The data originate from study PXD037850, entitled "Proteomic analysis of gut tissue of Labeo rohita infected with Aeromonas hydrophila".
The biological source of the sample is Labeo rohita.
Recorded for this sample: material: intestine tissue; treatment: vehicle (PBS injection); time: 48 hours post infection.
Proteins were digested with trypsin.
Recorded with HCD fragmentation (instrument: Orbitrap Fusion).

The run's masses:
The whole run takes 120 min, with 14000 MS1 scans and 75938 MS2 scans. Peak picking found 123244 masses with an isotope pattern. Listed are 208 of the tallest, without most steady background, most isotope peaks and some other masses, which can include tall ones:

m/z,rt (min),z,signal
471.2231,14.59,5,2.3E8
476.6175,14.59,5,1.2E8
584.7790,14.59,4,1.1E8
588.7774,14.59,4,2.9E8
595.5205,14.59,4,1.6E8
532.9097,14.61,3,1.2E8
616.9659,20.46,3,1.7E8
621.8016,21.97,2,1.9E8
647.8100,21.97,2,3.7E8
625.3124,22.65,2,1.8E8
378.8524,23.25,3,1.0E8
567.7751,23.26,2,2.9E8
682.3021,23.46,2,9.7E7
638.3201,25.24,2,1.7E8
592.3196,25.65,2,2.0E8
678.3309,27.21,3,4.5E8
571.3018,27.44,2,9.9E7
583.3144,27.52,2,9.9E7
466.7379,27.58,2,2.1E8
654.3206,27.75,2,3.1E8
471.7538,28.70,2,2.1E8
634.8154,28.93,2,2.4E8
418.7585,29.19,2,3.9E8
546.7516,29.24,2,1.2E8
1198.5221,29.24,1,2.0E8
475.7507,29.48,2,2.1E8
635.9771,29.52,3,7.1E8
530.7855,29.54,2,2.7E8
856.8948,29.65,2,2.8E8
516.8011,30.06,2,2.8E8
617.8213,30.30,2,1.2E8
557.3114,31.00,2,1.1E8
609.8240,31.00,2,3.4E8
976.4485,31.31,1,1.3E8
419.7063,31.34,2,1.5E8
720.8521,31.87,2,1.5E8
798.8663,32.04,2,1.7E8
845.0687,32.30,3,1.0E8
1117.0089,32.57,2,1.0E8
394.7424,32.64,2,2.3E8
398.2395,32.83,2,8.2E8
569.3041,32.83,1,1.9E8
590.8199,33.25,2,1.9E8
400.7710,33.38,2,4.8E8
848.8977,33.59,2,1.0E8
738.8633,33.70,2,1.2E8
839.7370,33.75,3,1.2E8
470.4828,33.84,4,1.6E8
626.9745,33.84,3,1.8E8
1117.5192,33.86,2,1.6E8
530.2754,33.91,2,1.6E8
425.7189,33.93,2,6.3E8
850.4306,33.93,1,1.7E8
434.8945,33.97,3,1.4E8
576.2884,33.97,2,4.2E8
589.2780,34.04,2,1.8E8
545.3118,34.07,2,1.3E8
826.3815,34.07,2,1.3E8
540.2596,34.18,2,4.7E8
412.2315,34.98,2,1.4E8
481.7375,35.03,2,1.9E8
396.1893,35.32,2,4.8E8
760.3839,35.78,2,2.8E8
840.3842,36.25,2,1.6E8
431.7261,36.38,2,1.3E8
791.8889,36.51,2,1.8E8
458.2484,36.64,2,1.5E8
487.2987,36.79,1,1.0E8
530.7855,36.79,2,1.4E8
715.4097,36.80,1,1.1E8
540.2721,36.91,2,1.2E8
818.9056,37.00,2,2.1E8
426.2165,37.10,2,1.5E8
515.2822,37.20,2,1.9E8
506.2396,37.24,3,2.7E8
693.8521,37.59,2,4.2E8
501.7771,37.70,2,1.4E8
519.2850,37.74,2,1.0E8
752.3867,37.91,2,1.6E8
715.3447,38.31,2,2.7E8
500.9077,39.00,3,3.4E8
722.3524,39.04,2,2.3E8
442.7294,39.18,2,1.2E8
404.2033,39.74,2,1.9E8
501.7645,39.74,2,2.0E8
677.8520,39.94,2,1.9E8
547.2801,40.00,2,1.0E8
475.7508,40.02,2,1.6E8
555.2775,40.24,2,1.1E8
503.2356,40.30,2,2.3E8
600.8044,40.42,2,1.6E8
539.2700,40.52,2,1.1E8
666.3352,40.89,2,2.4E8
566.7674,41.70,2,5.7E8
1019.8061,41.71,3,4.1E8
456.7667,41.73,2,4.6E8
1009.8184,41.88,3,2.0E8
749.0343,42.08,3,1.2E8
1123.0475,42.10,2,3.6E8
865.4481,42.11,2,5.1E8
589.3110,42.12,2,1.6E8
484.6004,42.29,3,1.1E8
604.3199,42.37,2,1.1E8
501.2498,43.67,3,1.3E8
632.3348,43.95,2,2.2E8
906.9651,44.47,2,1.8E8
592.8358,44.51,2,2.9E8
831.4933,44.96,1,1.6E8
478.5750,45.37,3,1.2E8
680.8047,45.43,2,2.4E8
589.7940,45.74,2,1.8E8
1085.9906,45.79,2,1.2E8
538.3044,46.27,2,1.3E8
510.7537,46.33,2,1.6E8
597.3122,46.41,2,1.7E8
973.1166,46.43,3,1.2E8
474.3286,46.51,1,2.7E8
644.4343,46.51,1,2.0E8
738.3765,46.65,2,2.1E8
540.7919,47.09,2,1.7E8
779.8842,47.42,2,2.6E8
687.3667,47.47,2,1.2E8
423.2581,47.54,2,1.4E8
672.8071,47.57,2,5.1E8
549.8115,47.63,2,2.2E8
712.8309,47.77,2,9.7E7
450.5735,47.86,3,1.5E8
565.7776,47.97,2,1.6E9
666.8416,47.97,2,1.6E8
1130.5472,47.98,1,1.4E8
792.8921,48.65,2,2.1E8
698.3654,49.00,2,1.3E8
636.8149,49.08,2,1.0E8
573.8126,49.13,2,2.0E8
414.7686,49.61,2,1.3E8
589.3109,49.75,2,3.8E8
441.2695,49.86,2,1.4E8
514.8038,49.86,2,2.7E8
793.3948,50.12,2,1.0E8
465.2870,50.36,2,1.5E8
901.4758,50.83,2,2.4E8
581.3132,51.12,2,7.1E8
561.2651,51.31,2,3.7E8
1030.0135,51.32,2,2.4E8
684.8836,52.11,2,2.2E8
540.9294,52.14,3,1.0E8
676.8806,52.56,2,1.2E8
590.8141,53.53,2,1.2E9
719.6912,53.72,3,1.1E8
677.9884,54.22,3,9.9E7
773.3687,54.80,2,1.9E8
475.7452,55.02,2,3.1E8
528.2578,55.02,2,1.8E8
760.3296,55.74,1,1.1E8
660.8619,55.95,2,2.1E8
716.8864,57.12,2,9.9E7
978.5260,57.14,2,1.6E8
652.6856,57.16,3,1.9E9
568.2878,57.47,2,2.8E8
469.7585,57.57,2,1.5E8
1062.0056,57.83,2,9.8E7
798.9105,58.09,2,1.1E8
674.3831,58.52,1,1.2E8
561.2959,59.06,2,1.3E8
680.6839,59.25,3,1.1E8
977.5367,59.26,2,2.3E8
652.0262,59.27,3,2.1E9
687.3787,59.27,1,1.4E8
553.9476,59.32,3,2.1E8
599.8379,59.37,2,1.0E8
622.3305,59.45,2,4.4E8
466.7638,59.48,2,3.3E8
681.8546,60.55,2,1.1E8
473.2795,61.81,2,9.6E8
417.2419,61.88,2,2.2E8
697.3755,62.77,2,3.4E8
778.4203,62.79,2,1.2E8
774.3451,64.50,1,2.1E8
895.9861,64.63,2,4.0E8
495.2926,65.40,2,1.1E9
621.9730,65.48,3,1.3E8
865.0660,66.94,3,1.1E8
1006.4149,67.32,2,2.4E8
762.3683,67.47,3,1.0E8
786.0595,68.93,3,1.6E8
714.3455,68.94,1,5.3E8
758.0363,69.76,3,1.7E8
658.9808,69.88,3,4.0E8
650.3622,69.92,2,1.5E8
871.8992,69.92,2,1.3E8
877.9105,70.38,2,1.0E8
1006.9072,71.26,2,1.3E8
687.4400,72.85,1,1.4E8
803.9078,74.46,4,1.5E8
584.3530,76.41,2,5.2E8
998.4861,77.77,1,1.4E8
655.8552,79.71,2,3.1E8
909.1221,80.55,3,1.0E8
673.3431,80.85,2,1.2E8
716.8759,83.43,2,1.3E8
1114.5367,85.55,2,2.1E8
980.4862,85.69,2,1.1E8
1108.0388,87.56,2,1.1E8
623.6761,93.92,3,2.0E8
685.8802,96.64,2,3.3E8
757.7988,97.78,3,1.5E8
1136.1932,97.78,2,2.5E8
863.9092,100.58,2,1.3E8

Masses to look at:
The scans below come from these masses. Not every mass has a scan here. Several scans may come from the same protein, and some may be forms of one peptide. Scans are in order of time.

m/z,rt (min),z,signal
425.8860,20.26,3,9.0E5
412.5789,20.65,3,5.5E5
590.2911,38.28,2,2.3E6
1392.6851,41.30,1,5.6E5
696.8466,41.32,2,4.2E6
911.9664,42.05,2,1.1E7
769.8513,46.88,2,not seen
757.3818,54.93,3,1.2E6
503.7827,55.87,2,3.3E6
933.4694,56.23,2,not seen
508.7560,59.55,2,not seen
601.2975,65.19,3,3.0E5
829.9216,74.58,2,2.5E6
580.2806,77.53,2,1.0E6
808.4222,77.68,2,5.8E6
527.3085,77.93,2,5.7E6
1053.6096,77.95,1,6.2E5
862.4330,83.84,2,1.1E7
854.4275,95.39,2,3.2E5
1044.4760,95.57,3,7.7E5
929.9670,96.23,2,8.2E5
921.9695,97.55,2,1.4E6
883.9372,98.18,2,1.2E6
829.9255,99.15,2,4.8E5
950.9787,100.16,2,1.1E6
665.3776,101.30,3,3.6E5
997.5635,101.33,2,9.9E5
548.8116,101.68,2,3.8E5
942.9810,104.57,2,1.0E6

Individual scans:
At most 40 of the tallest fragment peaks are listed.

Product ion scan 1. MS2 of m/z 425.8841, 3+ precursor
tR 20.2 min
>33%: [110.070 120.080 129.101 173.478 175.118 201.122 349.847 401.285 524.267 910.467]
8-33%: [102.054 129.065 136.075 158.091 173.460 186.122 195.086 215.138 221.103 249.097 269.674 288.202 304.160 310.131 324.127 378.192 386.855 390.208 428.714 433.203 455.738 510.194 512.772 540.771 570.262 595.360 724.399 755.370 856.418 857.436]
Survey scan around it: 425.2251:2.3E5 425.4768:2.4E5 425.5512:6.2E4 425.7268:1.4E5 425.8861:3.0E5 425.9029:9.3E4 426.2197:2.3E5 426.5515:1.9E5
Annotated peaks:
175.12 y(1) +R
288.20 y(2) +I
401.29 y(3) +L
269.67 y(4)++ +H
595.36 y(5) +G
724.40 y(6) +E
910.47 y(8) +GE
455.74 y(8)++
304.16 y(8)+++
524.27 y(9)++ +H
349.85 y(9)+++
158.09 y(1)-NH3
201.12 a(2)
195.09 internal HG
324.13 internal EHG
102.05 E immonium
110.07 H immonium
Top candidate: VEHGEEGHLIR
Confidence in the match: 90%

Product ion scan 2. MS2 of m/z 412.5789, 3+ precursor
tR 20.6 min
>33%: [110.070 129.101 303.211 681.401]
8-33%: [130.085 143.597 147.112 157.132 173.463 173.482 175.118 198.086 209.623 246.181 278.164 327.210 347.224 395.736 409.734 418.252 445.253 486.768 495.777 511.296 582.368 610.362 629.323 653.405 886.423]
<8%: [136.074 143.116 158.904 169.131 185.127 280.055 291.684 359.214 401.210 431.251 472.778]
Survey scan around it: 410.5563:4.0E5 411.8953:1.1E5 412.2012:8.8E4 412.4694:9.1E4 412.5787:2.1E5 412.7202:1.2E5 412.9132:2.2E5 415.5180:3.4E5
Annotated peaks:
147.11 y(1) +K
246.18 y(2) +V
347.22 y(3) +T
278.16 y(5)++ +HA
327.21 b(3) +GIR
511.30 b(5) +PS
610.36 b(6) +V
681.40 b(7) +A
409.73 b(8)++ +H
445.25 b(9)++ +A
495.78 b(10)++ +T
129.10 y(1)-H2O
130.09 y(1)-NH3
486.77 b(10)-H2O++
143.12 a(2)
582.37 a(6)
653.41 a(7)
110.07 H immonium
Top candidate: GIRPSVAHATVK
Confidence in the match: 99%

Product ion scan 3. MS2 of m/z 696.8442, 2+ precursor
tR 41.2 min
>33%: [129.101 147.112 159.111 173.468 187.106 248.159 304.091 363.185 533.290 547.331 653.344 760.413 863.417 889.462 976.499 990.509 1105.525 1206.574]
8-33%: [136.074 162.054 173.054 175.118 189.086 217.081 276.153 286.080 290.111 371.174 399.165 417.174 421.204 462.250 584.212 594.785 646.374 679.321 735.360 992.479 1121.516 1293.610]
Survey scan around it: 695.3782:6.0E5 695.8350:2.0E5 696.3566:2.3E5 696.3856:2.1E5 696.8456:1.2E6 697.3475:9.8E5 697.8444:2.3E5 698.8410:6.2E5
Annotated peaks:
147.11 y(1) +K
248.16 y(2) +T
363.19 y(3) +D
462.25 y(4) +V
533.29 y(5) +A
646.37 y(6) +L
760.41 y(7) +N
889.46 y(8) +E
990.51 y(9) +T
1105.53 y(10) +D
1206.57 y(11) +T
1293.61 y(12) +S
187.11 b(2) +VS
129.10 y(1)-H2O
594.79 y(11)-H2O++
159.11 a(2)
189.09 internal ST
217.08 internal TD
Top candidate: VSTDTENLAVDTK
Confidence in the match: 99%

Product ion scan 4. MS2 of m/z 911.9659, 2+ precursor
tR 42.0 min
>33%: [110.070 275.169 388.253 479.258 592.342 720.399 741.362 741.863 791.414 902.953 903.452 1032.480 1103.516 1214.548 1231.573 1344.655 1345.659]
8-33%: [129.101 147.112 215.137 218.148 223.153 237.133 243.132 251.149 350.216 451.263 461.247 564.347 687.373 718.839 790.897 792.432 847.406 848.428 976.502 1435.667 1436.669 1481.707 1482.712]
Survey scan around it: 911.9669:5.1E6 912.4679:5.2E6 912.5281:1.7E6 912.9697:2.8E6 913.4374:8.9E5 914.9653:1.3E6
Annotated peaks:
147.11 y(1) +K
218.15 y(2) +A
275.17 y(3) +G
388.25 y(4) +I
687.37 y(7) +GNQ
847.41 y(8) +C(cam)
1032.48 y(10) +GQ
1103.52 y(11) +A
1231.57 y(12) +Q
1344.66 y(13) +L
1481.71 y(14) +H
741.36 y(14)++
790.90 y(15)++ +V
243.13 b(2) +EI
479.26 b(4) +VH
592.34 b(5) +L
720.40 b(6) +Q
1435.67 b(13)
129.10 y(1)-H2O
1214.55 y(12)-NH3
461.25 b(4)-H2O
215.14 a(2)
451.26 a(4)
564.35 a(5)
902.95 parent-H2O++
903.45 parent-NH3++
223.15 internal HL-CO
237.13 internal VH
251.15 internal HL
350.22 internal IVH
110.07 H immonium
741.86 y(14)++ M+1
1345.66 y(13) M+1
1436.67 b(13) M+1
1482.71 y(14) M+1
Top candidate: EIVHLQAGQC(cam)GNQIGAK
Confidence in the match: 50%
Competing matches: EIVHIQAGQC(cam)GNQIGAK (50%)

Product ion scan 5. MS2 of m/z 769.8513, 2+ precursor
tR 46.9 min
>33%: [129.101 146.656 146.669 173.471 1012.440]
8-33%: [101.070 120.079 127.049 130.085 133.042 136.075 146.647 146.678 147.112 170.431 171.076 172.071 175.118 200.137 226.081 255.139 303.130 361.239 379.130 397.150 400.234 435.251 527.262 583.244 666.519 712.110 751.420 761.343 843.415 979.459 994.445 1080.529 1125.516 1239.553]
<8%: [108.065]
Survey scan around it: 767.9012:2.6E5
Annotated peaks:
147.11 y(1) +K
361.24 y(3) +TI
1012.44 y(8)
1125.52 y(9) +I
1239.55 y(10) +N
172.07 b(2) +GN
527.26 b(5) +QNI
129.10 y(1)-H2O
130.09 y(1)-NH3
994.45 y(8)-H2O
397.15 b(4)-NH3
761.34 parent-NH3++
101.07 Q immonium
136.08 Y immonium
Top candidate: GNQNIDEEYDTIK
Confidence in the match: 95%

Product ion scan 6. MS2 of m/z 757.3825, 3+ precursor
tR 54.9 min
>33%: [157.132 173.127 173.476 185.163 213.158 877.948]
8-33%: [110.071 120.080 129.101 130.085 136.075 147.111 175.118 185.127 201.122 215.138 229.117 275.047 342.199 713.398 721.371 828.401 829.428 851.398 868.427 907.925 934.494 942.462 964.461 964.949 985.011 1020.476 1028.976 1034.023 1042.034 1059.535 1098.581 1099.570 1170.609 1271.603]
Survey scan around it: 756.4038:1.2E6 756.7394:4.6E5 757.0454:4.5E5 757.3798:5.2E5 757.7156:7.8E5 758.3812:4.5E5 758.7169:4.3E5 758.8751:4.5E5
Annotated peaks:
147.11 y(1) +K
942.46 y(8)
1271.60 y(11) +ESL
907.93 y(16)++
964.46 y(17)++ +I
1028.98 y(18)++ +E
213.16 b(2) +IV
342.20 b(3) +E
129.10 y(1)-H2O
130.09 y(1)-NH3
1020.48 y(18)-NH3++
185.16 a(2)
110.07 H immonium
Top candidate: IVEINSENVESLSHDQTVQK as its M+1 isotope
Confidence in the match: 90%

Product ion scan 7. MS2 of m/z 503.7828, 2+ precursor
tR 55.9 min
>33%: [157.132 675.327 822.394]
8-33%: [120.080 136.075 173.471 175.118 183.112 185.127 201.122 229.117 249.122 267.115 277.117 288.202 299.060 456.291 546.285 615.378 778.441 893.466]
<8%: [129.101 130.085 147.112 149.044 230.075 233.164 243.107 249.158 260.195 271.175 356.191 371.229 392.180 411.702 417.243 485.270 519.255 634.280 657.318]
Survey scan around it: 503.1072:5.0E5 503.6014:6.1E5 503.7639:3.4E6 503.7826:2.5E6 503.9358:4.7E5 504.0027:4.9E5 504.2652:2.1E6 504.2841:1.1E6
Annotated peaks:
147.11 y(1) +K
260.20 y(2) +I
615.38 y(5) +LNQ
778.44 y(6) +Y
893.47 y(7) +D
229.12 b(2) +LD
392.18 b(3) +Y
129.10 y(1)-H2O
130.09 y(1)-NH3
371.23 y(3)-NH3
485.27 y(4)-NH3
201.12 a(2)
356.19 internal LNQ
519.26 internal YLNQ
136.08 Y immonium
Top candidate: LDYLNQIK
Confidence in the match: 99%
Apparently also in the isolation window: AIFEEELR/2 at m/z 503.76, with y(1) 175.12, b(2) 185.13, y(2) 288.20, y(3) 417.24, y(4) 546.29, y(5) 675.33, y(6) 822.39

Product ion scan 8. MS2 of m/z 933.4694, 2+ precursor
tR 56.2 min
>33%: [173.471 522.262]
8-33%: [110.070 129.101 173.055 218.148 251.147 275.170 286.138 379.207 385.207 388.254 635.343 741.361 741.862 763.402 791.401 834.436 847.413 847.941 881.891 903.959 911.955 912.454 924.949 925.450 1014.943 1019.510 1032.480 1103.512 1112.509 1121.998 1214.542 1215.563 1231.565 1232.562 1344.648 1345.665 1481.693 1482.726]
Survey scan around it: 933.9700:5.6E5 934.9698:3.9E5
Annotated peaks:
218.15 y(2) +AK
275.17 y(3) +G
388.25 y(4) +I
847.41 y(8)
1032.48 y(10) +GQ
1103.51 y(11) +A
1231.57 y(12) +Q
1344.65 y(13) +L
1481.69 y(14) +H
741.36 y(14)++
173.06 b(1) +(carb)-E
286.14 b(2) +I
385.21 b(3) +V
522.26 b(4) +H
635.34 b(5) +L
763.40 b(6) +Q
834.44 b(7) +A
1019.51 b(9) +GQ
129.10 y(1)-H2O
1214.54 y(12)-NH3
924.95 parent-NH3++
251.15 internal HL
379.21 internal HLQ
110.07 H immonium
741.86 y(14)++ M+1
1232.56 y(12) M+1
Top candidate: (carb)-EIVHLQAGQC(cam)GNQIGAK
Confidence in the match: 45%
Competing matches: (carb)-EIVHIQAGQC(cam)GNQIGAK (45%)

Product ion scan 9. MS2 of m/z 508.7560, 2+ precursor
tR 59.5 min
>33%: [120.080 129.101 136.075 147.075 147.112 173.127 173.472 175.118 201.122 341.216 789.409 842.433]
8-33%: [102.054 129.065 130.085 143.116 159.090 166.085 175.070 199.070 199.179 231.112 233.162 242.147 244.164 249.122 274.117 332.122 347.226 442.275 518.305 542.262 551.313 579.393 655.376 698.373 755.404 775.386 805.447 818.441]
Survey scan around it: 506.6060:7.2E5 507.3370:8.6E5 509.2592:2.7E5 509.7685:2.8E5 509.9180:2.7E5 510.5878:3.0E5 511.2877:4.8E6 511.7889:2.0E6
Annotated peaks:
147.11 y(1) +K
347.23 y(3) +SL
551.31 y(5) +GF
755.40 y(7) +GF
842.43 y(8) +S
175.07 b(2) +SS
129.10 y(1)-H2O
130.09 y(1)-NH3
147.08 a(2)
120.08 F immonium
Top candidate: SSSGFGFSLK
Confidence in the match: 99%

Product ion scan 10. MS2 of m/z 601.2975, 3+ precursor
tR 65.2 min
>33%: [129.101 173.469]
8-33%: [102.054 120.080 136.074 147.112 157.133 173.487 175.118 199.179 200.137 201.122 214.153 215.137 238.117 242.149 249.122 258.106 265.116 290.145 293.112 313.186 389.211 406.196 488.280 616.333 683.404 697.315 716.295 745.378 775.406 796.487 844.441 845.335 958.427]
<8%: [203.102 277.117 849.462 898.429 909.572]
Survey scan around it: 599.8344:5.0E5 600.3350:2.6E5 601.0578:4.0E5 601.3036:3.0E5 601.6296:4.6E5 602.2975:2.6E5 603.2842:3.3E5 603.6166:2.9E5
Annotated peaks:
175.12 y(1) +R
290.15 y(2) +D
389.21 y(3) +V
488.28 y(4) +V
616.33 y(5) +Q
745.38 y(6) +E
844.44 y(7) +V
716.30 b(7)
845.34 b(8) +E
958.43 b(9) +L
258.11 internal EGA
102.05 E immonium
136.07 Y immonium
Top candidate: GHYTEGAELVEQVVDR
Confidence in the match: 99%

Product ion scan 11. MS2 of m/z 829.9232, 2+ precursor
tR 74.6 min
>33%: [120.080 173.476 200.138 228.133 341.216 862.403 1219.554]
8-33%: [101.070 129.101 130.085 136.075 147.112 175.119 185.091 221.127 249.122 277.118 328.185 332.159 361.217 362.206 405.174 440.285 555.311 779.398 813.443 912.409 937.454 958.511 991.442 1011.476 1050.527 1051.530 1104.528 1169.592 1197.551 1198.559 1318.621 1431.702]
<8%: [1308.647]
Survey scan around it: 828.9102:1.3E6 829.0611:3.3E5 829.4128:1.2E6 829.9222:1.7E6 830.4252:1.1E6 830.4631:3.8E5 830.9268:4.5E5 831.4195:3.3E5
Annotated peaks:
175.12 y(1) +R
361.22 y(3) +SV
862.40 y(8)
991.44 y(9) +E
1104.53 y(10) +L
1219.55 y(11) +D
1318.62 y(12) +V
1431.70 y(13) +L
228.13 b(2) +(carb)-AI
341.22 b(3) +L
440.29 b(4) +V
555.31 b(5) +D
200.14 a(2)
328.19 internal LVD
Top candidate: (carb)-AILVDLEPGTMDSVR
Confidence in the match: 75%
Competing matches: (carb)-ALLVDLEPGTMDSVR (15%)

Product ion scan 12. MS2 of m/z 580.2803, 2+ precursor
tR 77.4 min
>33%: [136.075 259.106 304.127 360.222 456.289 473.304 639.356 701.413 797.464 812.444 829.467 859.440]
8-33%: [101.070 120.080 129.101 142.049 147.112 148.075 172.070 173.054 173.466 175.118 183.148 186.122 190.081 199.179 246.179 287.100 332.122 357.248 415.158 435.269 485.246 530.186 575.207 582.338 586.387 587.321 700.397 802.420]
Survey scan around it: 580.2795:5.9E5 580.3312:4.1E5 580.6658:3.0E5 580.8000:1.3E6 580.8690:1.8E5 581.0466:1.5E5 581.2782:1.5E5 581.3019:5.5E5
Annotated peaks:
175.12 y(1) +R
435.27 y(3) +FL
582.34 y(4) +F
639.36 y(5) +G
802.42 y(6) +Y
859.44 y(7) +G
173.05 b(2) +DG
101.07 Q immonium
120.08 F immonium
136.08 Y immonium
Top candidate: DGQGYGFFLR
Confidence in the match: 99%

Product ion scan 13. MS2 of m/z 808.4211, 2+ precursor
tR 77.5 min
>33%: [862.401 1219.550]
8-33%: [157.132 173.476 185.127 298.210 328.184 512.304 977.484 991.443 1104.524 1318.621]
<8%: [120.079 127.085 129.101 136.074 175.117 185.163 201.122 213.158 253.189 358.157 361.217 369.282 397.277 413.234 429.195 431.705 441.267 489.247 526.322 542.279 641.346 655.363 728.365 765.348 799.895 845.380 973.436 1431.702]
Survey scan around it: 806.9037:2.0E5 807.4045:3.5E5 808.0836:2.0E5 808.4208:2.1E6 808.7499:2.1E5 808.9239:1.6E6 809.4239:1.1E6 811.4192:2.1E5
Annotated peaks:
175.12 y(1) +R
361.22 y(3) +SV
765.35 y(7)
862.40 y(8) +P
431.71 y(8)++
991.44 y(9) +E
1104.52 y(10) +L
1219.55 y(11) +D
1318.62 y(12) +V
1431.70 y(13) +L
185.13 b(2) +AI
298.21 b(3) +L
397.28 b(4) +V
512.30 b(5) +D
845.38 y(8)-NH3
973.44 y(9)-H2O
157.13 a(2)
369.28 a(4)
799.90 parent-NH3++
185.16 internal LV-CO
213.16 internal LV
328.18 internal LVD
358.16 internal DLE
441.27 internal ILVD
Top candidate: AILVDLEPGTMDSVR
Confidence in the match: 70%
Competing matches: ALLVDLEPGTMDSVR (30%)

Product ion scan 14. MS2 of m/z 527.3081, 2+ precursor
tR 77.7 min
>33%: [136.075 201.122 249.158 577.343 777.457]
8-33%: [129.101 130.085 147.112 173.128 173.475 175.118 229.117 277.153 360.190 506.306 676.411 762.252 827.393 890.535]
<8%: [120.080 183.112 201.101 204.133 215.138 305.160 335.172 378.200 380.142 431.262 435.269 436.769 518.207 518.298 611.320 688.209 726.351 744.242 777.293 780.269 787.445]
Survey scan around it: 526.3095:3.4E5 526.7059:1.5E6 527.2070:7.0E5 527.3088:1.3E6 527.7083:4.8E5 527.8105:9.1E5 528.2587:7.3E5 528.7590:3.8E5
Annotated peaks:
175.12 y(1) +R
435.27 y(3) +IF
506.31 y(4) +A
577.34 y(5) +A
676.41 y(6) +V
777.46 y(7) +T
890.54 y(8) +L
277.15 b(2) +YL
378.20 b(3) +T
305.16 y(2)-NH3
436.77 y(8)-H2O++
360.19 b(3)-H2O
249.16 a(2)
518.30 parent-H2O++
173.13 internal TV-CO
183.11 internal TV-H2O
201.12 internal TV
215.14 internal LT
120.08 F immonium
136.08 Y immonium
Top candidate: YLTVAAIFR
Confidence in the match: 99%

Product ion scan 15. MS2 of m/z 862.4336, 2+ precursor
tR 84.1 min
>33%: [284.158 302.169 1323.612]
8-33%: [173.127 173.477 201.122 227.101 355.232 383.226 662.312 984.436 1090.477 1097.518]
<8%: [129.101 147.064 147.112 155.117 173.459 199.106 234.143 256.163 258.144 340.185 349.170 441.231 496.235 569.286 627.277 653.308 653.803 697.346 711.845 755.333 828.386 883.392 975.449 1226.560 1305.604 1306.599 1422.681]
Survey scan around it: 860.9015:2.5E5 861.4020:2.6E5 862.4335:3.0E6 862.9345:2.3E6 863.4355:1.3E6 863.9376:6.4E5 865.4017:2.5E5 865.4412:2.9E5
Annotated peaks:
147.11 y(1) +K
234.14 y(2) +S
349.17 y(3) +D
496.24 y(4) +F
627.28 y(5) +M
755.33 y(6) +Q
883.39 y(7) +Q
984.44 y(8) +T
1097.52 y(9) +L
1226.56 y(10) +E
1323.61 y(11) +P
662.31 y(11)++
1422.68 y(12) +V
711.85 y(12)++
201.12 b(2) +SL
302.17 b(3) +T
129.10 y(1)-H2O
1305.60 y(11)-H2O
1306.60 y(11)-NH3
653.31 y(11)-H2O++
653.80 y(11)-NH3++
284.16 b(3)-H2O
383.23 b(4)-H2O
173.13 a(2)
199.11 internal PE-CO
227.10 internal PE
340.19 internal PEL
441.23 internal PELT
569.29 internal PELTQ
697.35 internal PELTQQ
Top candidate: SLTVPELTQQMFDSK
Confidence in the match: 99%

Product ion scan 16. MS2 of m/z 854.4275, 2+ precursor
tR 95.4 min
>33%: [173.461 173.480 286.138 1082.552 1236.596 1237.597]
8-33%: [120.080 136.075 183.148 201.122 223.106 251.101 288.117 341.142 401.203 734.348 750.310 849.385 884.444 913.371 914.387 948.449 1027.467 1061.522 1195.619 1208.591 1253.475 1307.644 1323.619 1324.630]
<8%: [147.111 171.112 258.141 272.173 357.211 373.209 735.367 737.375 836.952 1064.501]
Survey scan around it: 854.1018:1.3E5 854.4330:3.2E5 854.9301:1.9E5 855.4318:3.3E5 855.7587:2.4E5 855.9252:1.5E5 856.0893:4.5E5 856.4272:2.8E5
Annotated peaks:
750.31 y(5)
913.37 y(6) +Y
1236.60 y(9) +PLL
1323.62 y(10) +S
171.11 b(2) +LG
286.14 b(3) +D
258.14 a(3)
136.08 Y immonium
1237.60 y(9) M+1
1324.63 y(10) M+1
Top candidate: LGDVSPLLYWEEMR
Confidence in the match: 85%
Apparently also in the isolation window: TADIVFLVDGSMNLGR/2 at m/z 854.44, with b(3) 288.12, y(7) 734.35, y(9) 948.45, y(10) 1061.52, y(11) 1208.59

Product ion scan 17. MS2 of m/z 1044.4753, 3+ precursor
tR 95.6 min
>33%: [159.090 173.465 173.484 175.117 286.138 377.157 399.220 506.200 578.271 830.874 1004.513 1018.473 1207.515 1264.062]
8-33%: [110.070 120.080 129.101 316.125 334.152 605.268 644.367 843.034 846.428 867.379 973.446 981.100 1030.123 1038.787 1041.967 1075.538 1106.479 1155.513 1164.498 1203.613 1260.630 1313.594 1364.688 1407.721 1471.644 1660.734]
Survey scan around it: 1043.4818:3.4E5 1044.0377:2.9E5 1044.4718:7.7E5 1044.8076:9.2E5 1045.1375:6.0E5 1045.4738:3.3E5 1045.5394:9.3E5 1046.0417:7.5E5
Annotated peaks:
175.12 y(1) +R
644.37 y(5)
846.43 y(7) +SD
1018.47 y(9) +GD
578.27 y(10)++ +H
1660.73 y(15)
830.87 y(15)++
973.45 y(18)++ +GID
1041.97 y(19)++ +H
1106.48 y(20)++ +E
1207.52 y(22)++ +SD
1264.06 y(23)++ +I
1313.59 y(24)++ +V
981.10 y(26)+++ +WE
377.16 b(2) +(carb)-FW
506.20 b(3) +E
605.27 b(4) +V
1471.64 b(12)
1038.79 parent-NH3+++
286.14 internal GID
316.13 internal WE
110.07 H immonium
120.08 F immonium
159.09 W immonium
Top candidate: (carb)-FWEVISDEHGIDPTGSYHGDSDLQLDR
Confidence in the match: 55%

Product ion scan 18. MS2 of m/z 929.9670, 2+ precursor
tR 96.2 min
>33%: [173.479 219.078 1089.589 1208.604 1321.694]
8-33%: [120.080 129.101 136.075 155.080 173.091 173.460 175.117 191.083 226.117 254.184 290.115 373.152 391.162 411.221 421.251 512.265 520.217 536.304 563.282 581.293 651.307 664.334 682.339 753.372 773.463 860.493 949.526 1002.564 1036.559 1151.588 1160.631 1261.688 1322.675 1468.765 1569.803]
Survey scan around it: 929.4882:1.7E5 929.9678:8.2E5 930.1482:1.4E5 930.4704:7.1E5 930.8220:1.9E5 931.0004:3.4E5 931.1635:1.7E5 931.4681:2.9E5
Annotated peaks:
536.30 y(4)
949.53 y(8)
1036.56 y(9) +S
1151.59 y(10) +N(deam)
1208.60 y(11) +G
1321.69 y(12) +I
1468.77 y(13) +F
1569.80 y(14) +T
219.08 b(2) +M(ox)A
290.12 b(3) +A
391.16 b(4) +T
651.31 b(6) +FI
129.10 y(1)-H2O
155.08 b(2)-CH4SO
226.12 b(3)-CH4SO
373.15 b(4)-H2O
520.22 b(5)-H2O
191.08 a(2)
173.09 internal AT
120.08 F immonium
Top candidate: M(ox)AATFIGN(deam)STAIQELFK
Confidence in the match: 99%

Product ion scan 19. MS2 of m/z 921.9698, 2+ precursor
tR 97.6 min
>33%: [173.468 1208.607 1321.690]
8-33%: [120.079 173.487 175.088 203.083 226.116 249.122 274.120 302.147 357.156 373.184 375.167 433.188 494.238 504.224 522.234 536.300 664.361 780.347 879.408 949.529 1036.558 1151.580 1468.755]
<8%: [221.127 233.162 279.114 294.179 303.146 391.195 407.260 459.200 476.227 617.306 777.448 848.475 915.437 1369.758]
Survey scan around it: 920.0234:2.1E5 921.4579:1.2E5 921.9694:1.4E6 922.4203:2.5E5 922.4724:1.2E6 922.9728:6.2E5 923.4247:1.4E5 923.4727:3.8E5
Against scan 18, this peptide measures about 15.99 Da lighter. Shared peaks include that scan's y(4), y(8), y(9), y(10), y(11), y(12) and y(13). Moved by the same mass: scan 18's b(2) to 203.08, b(3) to 274.12, b(4) to 375.17.
Annotated peaks:
294.18 y(2) +FK
407.26 y(3) +L
536.30 y(4) +E
664.36 y(5) +Q
777.45 y(6) +I
848.48 y(7) +A
949.53 y(8) +T
1036.56 y(9) +S
1151.58 y(10) +N(deam)
1208.61 y(11) +G
1321.69 y(12) +I
1468.76 y(13) +F
203.08 b(2) +MA
274.12 b(3) +A
375.17 b(4) +T
522.23 b(5) +F
357.16 b(4)-H2O
504.22 b(5)-H2O
617.31 b(6)-H2O
175.09 a(2)
494.24 a(5)
221.13 internal TF-CO
249.12 internal TF
391.20 internal AATF
120.08 F immonium
Top candidate: MAATFIGN(deam)STAIQELFK
Confidence in the match: 99%

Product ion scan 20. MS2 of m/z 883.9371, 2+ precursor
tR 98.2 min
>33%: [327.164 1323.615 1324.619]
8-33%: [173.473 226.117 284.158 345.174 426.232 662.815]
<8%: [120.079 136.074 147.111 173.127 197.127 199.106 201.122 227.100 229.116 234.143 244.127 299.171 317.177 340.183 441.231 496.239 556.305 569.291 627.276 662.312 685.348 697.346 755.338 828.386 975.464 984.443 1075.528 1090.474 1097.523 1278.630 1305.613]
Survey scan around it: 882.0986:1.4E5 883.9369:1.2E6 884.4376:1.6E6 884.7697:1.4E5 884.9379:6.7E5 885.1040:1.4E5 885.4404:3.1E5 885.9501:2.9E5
Compared with scan 15, this peptide measures about 43.01 Da heavier. Recurring here: scan 15's y(2), y(4), y(5), y(6), y(8), y(9), y(11) and y(11)++. Moved by the same mass: that scan's b(2) to 244.13, b(3) to 345.17.
Annotated peaks:
147.11 y(1) +K
234.14 y(2) +S
496.24 y(4) +FD
627.28 y(5) +M
755.34 y(6) +Q
984.44 y(8) +TQ
1097.52 y(9) +L
1323.62 y(11) +PE
662.31 y(11)++
244.13 b(2) +(carb)-SL
345.17 b(3) +T
1305.61 y(11)-H2O
226.12 b(2)-H2O
327.16 b(3)-H2O
426.23 b(4)-H2O
317.18 a(3)
173.13 internal TV-CO
197.13 internal VP
199.11 internal PE-CO
201.12 internal TV
227.10 internal PE
340.18 internal PEL
441.23 internal PELT
569.29 internal PELTQ
697.35 internal PELTQQ
120.08 F immonium
662.82 y(11)++ M+1
1324.62 y(11) M+1
Top candidate: (carb)-SLTVPELTQQMFDSK
Confidence in the match: 90%

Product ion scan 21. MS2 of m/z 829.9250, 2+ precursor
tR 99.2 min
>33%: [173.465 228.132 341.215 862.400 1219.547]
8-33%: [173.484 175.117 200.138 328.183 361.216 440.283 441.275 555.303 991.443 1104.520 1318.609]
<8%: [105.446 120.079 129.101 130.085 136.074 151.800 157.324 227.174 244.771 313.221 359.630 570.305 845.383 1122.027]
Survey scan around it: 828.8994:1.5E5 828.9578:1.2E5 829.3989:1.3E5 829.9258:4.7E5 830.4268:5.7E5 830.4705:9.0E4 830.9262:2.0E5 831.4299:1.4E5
Annotated peaks:
175.12 y(1) +R
361.22 y(3) +SV
862.40 y(8)
991.44 y(9) +E
1104.52 y(10) +L
1219.55 y(11) +D
1318.61 y(12) +V
228.13 b(2) +(carb)-AI
341.22 b(3) +L
440.28 b(4) +V
555.30 b(5) +D
200.14 a(2)
313.22 a(3)
227.17 internal IL
328.18 internal LVD
Top candidate: (carb)-AILVDLEPGTMDSVR
Confidence in the match: 75%
Competing matches: (carb)-ALLVDLEPGTMDSVR (15%)

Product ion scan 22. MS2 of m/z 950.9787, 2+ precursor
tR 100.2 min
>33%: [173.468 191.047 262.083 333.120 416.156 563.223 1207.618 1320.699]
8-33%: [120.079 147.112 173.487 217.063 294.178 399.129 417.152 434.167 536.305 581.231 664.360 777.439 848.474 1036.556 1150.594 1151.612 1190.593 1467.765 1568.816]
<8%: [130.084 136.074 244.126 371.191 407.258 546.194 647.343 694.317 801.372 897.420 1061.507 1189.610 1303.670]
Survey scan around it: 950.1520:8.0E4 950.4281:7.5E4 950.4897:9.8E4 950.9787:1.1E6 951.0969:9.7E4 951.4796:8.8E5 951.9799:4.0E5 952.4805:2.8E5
Annotated peaks:
147.11 y(1) +K
294.18 y(2) +F
407.26 y(3) +I
536.31 y(4) +E
664.36 y(5) +Q
777.44 y(6) +I
848.47 y(7) +A
130.08 y(1)-NH3
647.34 y(5)-NH3
120.08 F immonium
Top candidate: M(ox)ASTFIGNNTAIQEIFK
Confidence in the match: 90%

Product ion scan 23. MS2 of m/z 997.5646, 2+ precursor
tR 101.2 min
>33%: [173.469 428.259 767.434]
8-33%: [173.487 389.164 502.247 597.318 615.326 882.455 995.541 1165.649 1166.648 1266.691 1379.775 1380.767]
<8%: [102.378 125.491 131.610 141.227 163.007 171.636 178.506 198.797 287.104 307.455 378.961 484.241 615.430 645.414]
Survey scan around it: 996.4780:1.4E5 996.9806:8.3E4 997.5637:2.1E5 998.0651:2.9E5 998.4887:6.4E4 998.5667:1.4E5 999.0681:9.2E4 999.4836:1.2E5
Annotated peaks:
428.26 y(4)
767.43 y(7) +PLE
882.46 y(8) +D
995.54 y(9) +L
1165.65 y(11) +GL
1266.69 y(12) +T
1379.78 y(13) +L
389.16 b(4)
502.25 b(5) +L
615.33 b(6) +L
484.24 b(5)-H2O
597.32 b(6)-H2O
1166.65 y(11) M+1
1380.77 y(13) M+1
Top candidate: SSVDLLLTGLLDPLEPGVR
Confidence in the match: 99%

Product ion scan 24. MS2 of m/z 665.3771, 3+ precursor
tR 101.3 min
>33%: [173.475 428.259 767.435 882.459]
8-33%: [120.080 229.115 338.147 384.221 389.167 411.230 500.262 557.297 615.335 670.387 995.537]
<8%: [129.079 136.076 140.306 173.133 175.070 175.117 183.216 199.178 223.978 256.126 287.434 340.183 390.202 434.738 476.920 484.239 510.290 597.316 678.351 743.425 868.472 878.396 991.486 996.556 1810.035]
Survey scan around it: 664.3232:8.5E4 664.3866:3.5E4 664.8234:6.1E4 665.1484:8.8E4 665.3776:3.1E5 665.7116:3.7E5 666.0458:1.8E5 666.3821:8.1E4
The same neutral mass as scan 23, in a different charge state and at about the same time. Recurring here: scan 23's b(4), b(6), y(4), y(7), y(8) and y(9).
Annotated peaks:
175.12 y(1) +R
428.26 y(4) +PGV
557.30 y(5) +E
670.39 y(6) +L
767.44 y(7) +P
384.22 y(7)++
882.46 y(8) +D
995.54 y(9) +L
175.07 b(2) +SS
389.17 b(4) +VD
615.34 b(6) +LL
411.23 y(4)-NH3
256.13 b(3)-H2O
484.24 b(5)-H2O
597.32 b(6)-H2O
868.47 b(9)-H2O
229.12 internal DL
340.18 internal PLE
Top candidate: SSVDLLLTGLLDPLEPGVR
Confidence in the match: 99%

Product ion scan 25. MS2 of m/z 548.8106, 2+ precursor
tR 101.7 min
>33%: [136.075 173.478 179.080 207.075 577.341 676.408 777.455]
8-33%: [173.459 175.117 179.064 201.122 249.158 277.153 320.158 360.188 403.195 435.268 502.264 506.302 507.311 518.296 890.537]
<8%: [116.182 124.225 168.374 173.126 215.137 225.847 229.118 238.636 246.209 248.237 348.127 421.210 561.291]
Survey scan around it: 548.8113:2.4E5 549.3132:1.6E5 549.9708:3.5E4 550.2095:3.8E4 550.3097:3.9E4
Compared with scan 14, the neutral mass is about 43.01 Da heavier. The peaks in common include that scan's y(1), y(3), y(4), y(5), y(6), y(7) and y(8). Shifted by that mass: that scan's b(2) to 320.16.
Annotated peaks:
175.12 y(1) +R
435.27 y(3) +IF
506.30 y(4) +A
577.34 y(5) +A
676.41 y(6) +V
777.46 y(7) +T
890.54 y(8) +L
207.08 b(1) +(carb)-Y
320.16 b(2) +L
403.20 b(3)-H2O
502.26 b(4)-H2O
179.08 a(1)
173.13 internal TV-CO
201.12 internal TV
215.14 internal LT
136.08 Y immonium
Top candidate: (carb)-YLTVAAIFR
Confidence in the match: 90%

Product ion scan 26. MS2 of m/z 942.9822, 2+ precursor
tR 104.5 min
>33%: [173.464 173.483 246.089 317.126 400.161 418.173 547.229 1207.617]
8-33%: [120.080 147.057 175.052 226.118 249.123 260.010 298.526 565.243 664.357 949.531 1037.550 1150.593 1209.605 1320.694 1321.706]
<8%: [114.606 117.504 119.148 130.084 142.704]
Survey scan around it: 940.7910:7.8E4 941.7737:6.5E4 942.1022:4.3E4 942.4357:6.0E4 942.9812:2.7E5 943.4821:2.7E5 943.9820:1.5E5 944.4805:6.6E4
Annotated peaks:
664.36 y(5)
949.53 y(8) +TAI
1150.59 y(10) +NS
1207.62 y(11) +G
1320.69 y(12) +I
175.05 b(1) +(carb)-M
246.09 b(2) +A
317.13 b(3) +A
418.17 b(4) +T
565.24 b(5) +F
130.08 y(1)-NH3
400.16 b(4)-H2O
547.23 b(5)-H2O
147.06 a(1)
249.12 internal TF
120.08 F immonium
1321.71 y(12) M+1
Top candidate: (carb)-MAATFIGNSTAIQELFK
Confidence in the match: 90%

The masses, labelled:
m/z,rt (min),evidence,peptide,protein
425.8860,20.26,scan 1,VEHGEEGHLIR,Na(+) H(+) exchange regulatory cofactor NHE-RF3 (A0A498LY27)
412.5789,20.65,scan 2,GIRPSVAHATVK,Na(+) H(+) exchange regulatory cofactor NHE-RF3 (A0A498LY27)
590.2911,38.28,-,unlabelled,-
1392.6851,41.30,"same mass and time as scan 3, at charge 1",VSTDTENLAVDTK,4F2 cell-surface antigen heavy chain (A0ABQ8MIZ4)
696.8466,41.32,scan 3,VSTDTENLAVDTK,4F2 cell-surface antigen heavy chain (A0ABQ8MIZ4)
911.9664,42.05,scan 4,EIVHLQAGQC(cam)GNQIGAK (I or L uncertain),Tubulin beta chain (A0ABQ8M2F9)
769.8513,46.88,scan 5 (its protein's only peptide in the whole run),GNQNIDEEYDTIK,Proton myo-inositol cotransporter-like protein (A0A498LI37) (rests on one peptide)
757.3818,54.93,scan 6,IVEINSENVESLSHDQTVQK as its M+1 isotope,Na(+) H(+) exchange regulatory cofactor NHE-RF3 (A0A498LY27)
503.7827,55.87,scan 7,LDYLNQIK,4F2 cell-surface antigen heavy chain (A0ABQ8MIZ4)
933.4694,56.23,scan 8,(carb)-EIVHLQAGQC(cam)GNQIGAK (I or L uncertain),Tubulin beta chain (A0ABQ8M2F9)
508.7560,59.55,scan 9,SSSGFGFSLK,Na(+) H(+) exchange regulatory cofactor NHE-RF3 (A0A498LY27)
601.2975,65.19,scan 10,GHYTEGAELVEQVVDR,a variant or close relative of Tubulin beta chain (A0ABQ8M2F9)
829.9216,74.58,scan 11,(carb)-AILVDLEPGTMDSVR (I or L uncertain),a variant or close relative of Tubulin beta chain (A0ABQ8M2F9)
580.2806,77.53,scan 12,DGQGYGFFLR,Na(+) H(+) exchange regulatory cofactor NHE-RF3 (A0A498LY27)
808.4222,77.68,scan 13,AILVDLEPGTMDSVR (I or L uncertain),a variant or close relative of Tubulin beta chain (A0ABQ8M2F9)
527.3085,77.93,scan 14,YLTVAAIFR,a variant or close relative of Tubulin beta chain (A0ABQ8M2F9)
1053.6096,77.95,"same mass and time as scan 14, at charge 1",YLTVAAIFR,a variant or close relative of Tubulin beta chain (A0ABQ8M2F9)
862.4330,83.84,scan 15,SLTVPELTQQMFDSK,a variant or close relative of Tubulin beta chain (A0ABQ8M2F9)
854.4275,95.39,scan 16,LGDVSPLLYWEEMR,Na(+) H(+) exchange regulatory cofactor NHE-RF3 (A0A498LY27)
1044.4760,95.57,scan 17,(carb)-FWEVISDEHGIDPTGSYHGDSDLQLDR (uncertain),"Tubulin beta chain (A0ABQ8M2F9), if the peptide is right"
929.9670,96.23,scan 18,M(ox)AATFIGN(deam)STAIQELFK,Tubulin beta chain (A0ABQ8M2F9)
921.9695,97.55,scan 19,MAATFIGN(deam)STAIQELFK,Tubulin beta chain (A0ABQ8M2F9)
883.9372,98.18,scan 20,(carb)-SLTVPELTQQMFDSK,a variant or close relative of Tubulin beta chain (A0ABQ8M2F9)
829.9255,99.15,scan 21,(carb)-AILVDLEPGTMDSVR (I or L uncertain),a variant or close relative of Tubulin beta chain (A0ABQ8M2F9)
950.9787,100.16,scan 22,M(ox)ASTFIGNNTAIQEIFK,a variant or close relative of Tubulin beta chain (A0ABQ8M2F9)
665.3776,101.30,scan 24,SSVDLLLTGLLDPLEPGVR,4F2 cell-surface antigen heavy chain (A0ABQ8MIZ4)
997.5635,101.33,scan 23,SSVDLLLTGLLDPLEPGVR,4F2 cell-surface antigen heavy chain (A0ABQ8MIZ4)
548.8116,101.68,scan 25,(carb)-YLTVAAIFR,a variant or close relative of Tubulin beta chain (A0ABQ8M2F9)
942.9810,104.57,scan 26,(carb)-MAATFIGNSTAIQELFK,Tubulin beta chain (A0ABQ8M2F9)

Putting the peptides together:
- Scans 1, 2, 6, 9, 12 and 16: 6 peptides of Na(+) H(+) exchange regulatory cofactor NHE-RF3 (ROHU_029118, A0A498LY27). These scans cover residues 15-35, 131-140, 170-189, 214-225 and 320-333 of its 513 residues.
- Scans 3, 7, 23 and 24: 3 peptides of 4F2 cell-surface antigen heavy chain (H4Q32_001802, A0ABQ8MIZ4). These scans cover residues 84-91, 189-207 and 374-386 of its 876 residues.
- Scans 4, 8, 10, 11, 13, 14, 15, 18, 19, 20, 21, 22, 25 and 26: 7 peptides of Tubulin beta chain (H4Q32_021170, A0ABQ8M2F9) or of its close relatives. Scan 17 may belong here too.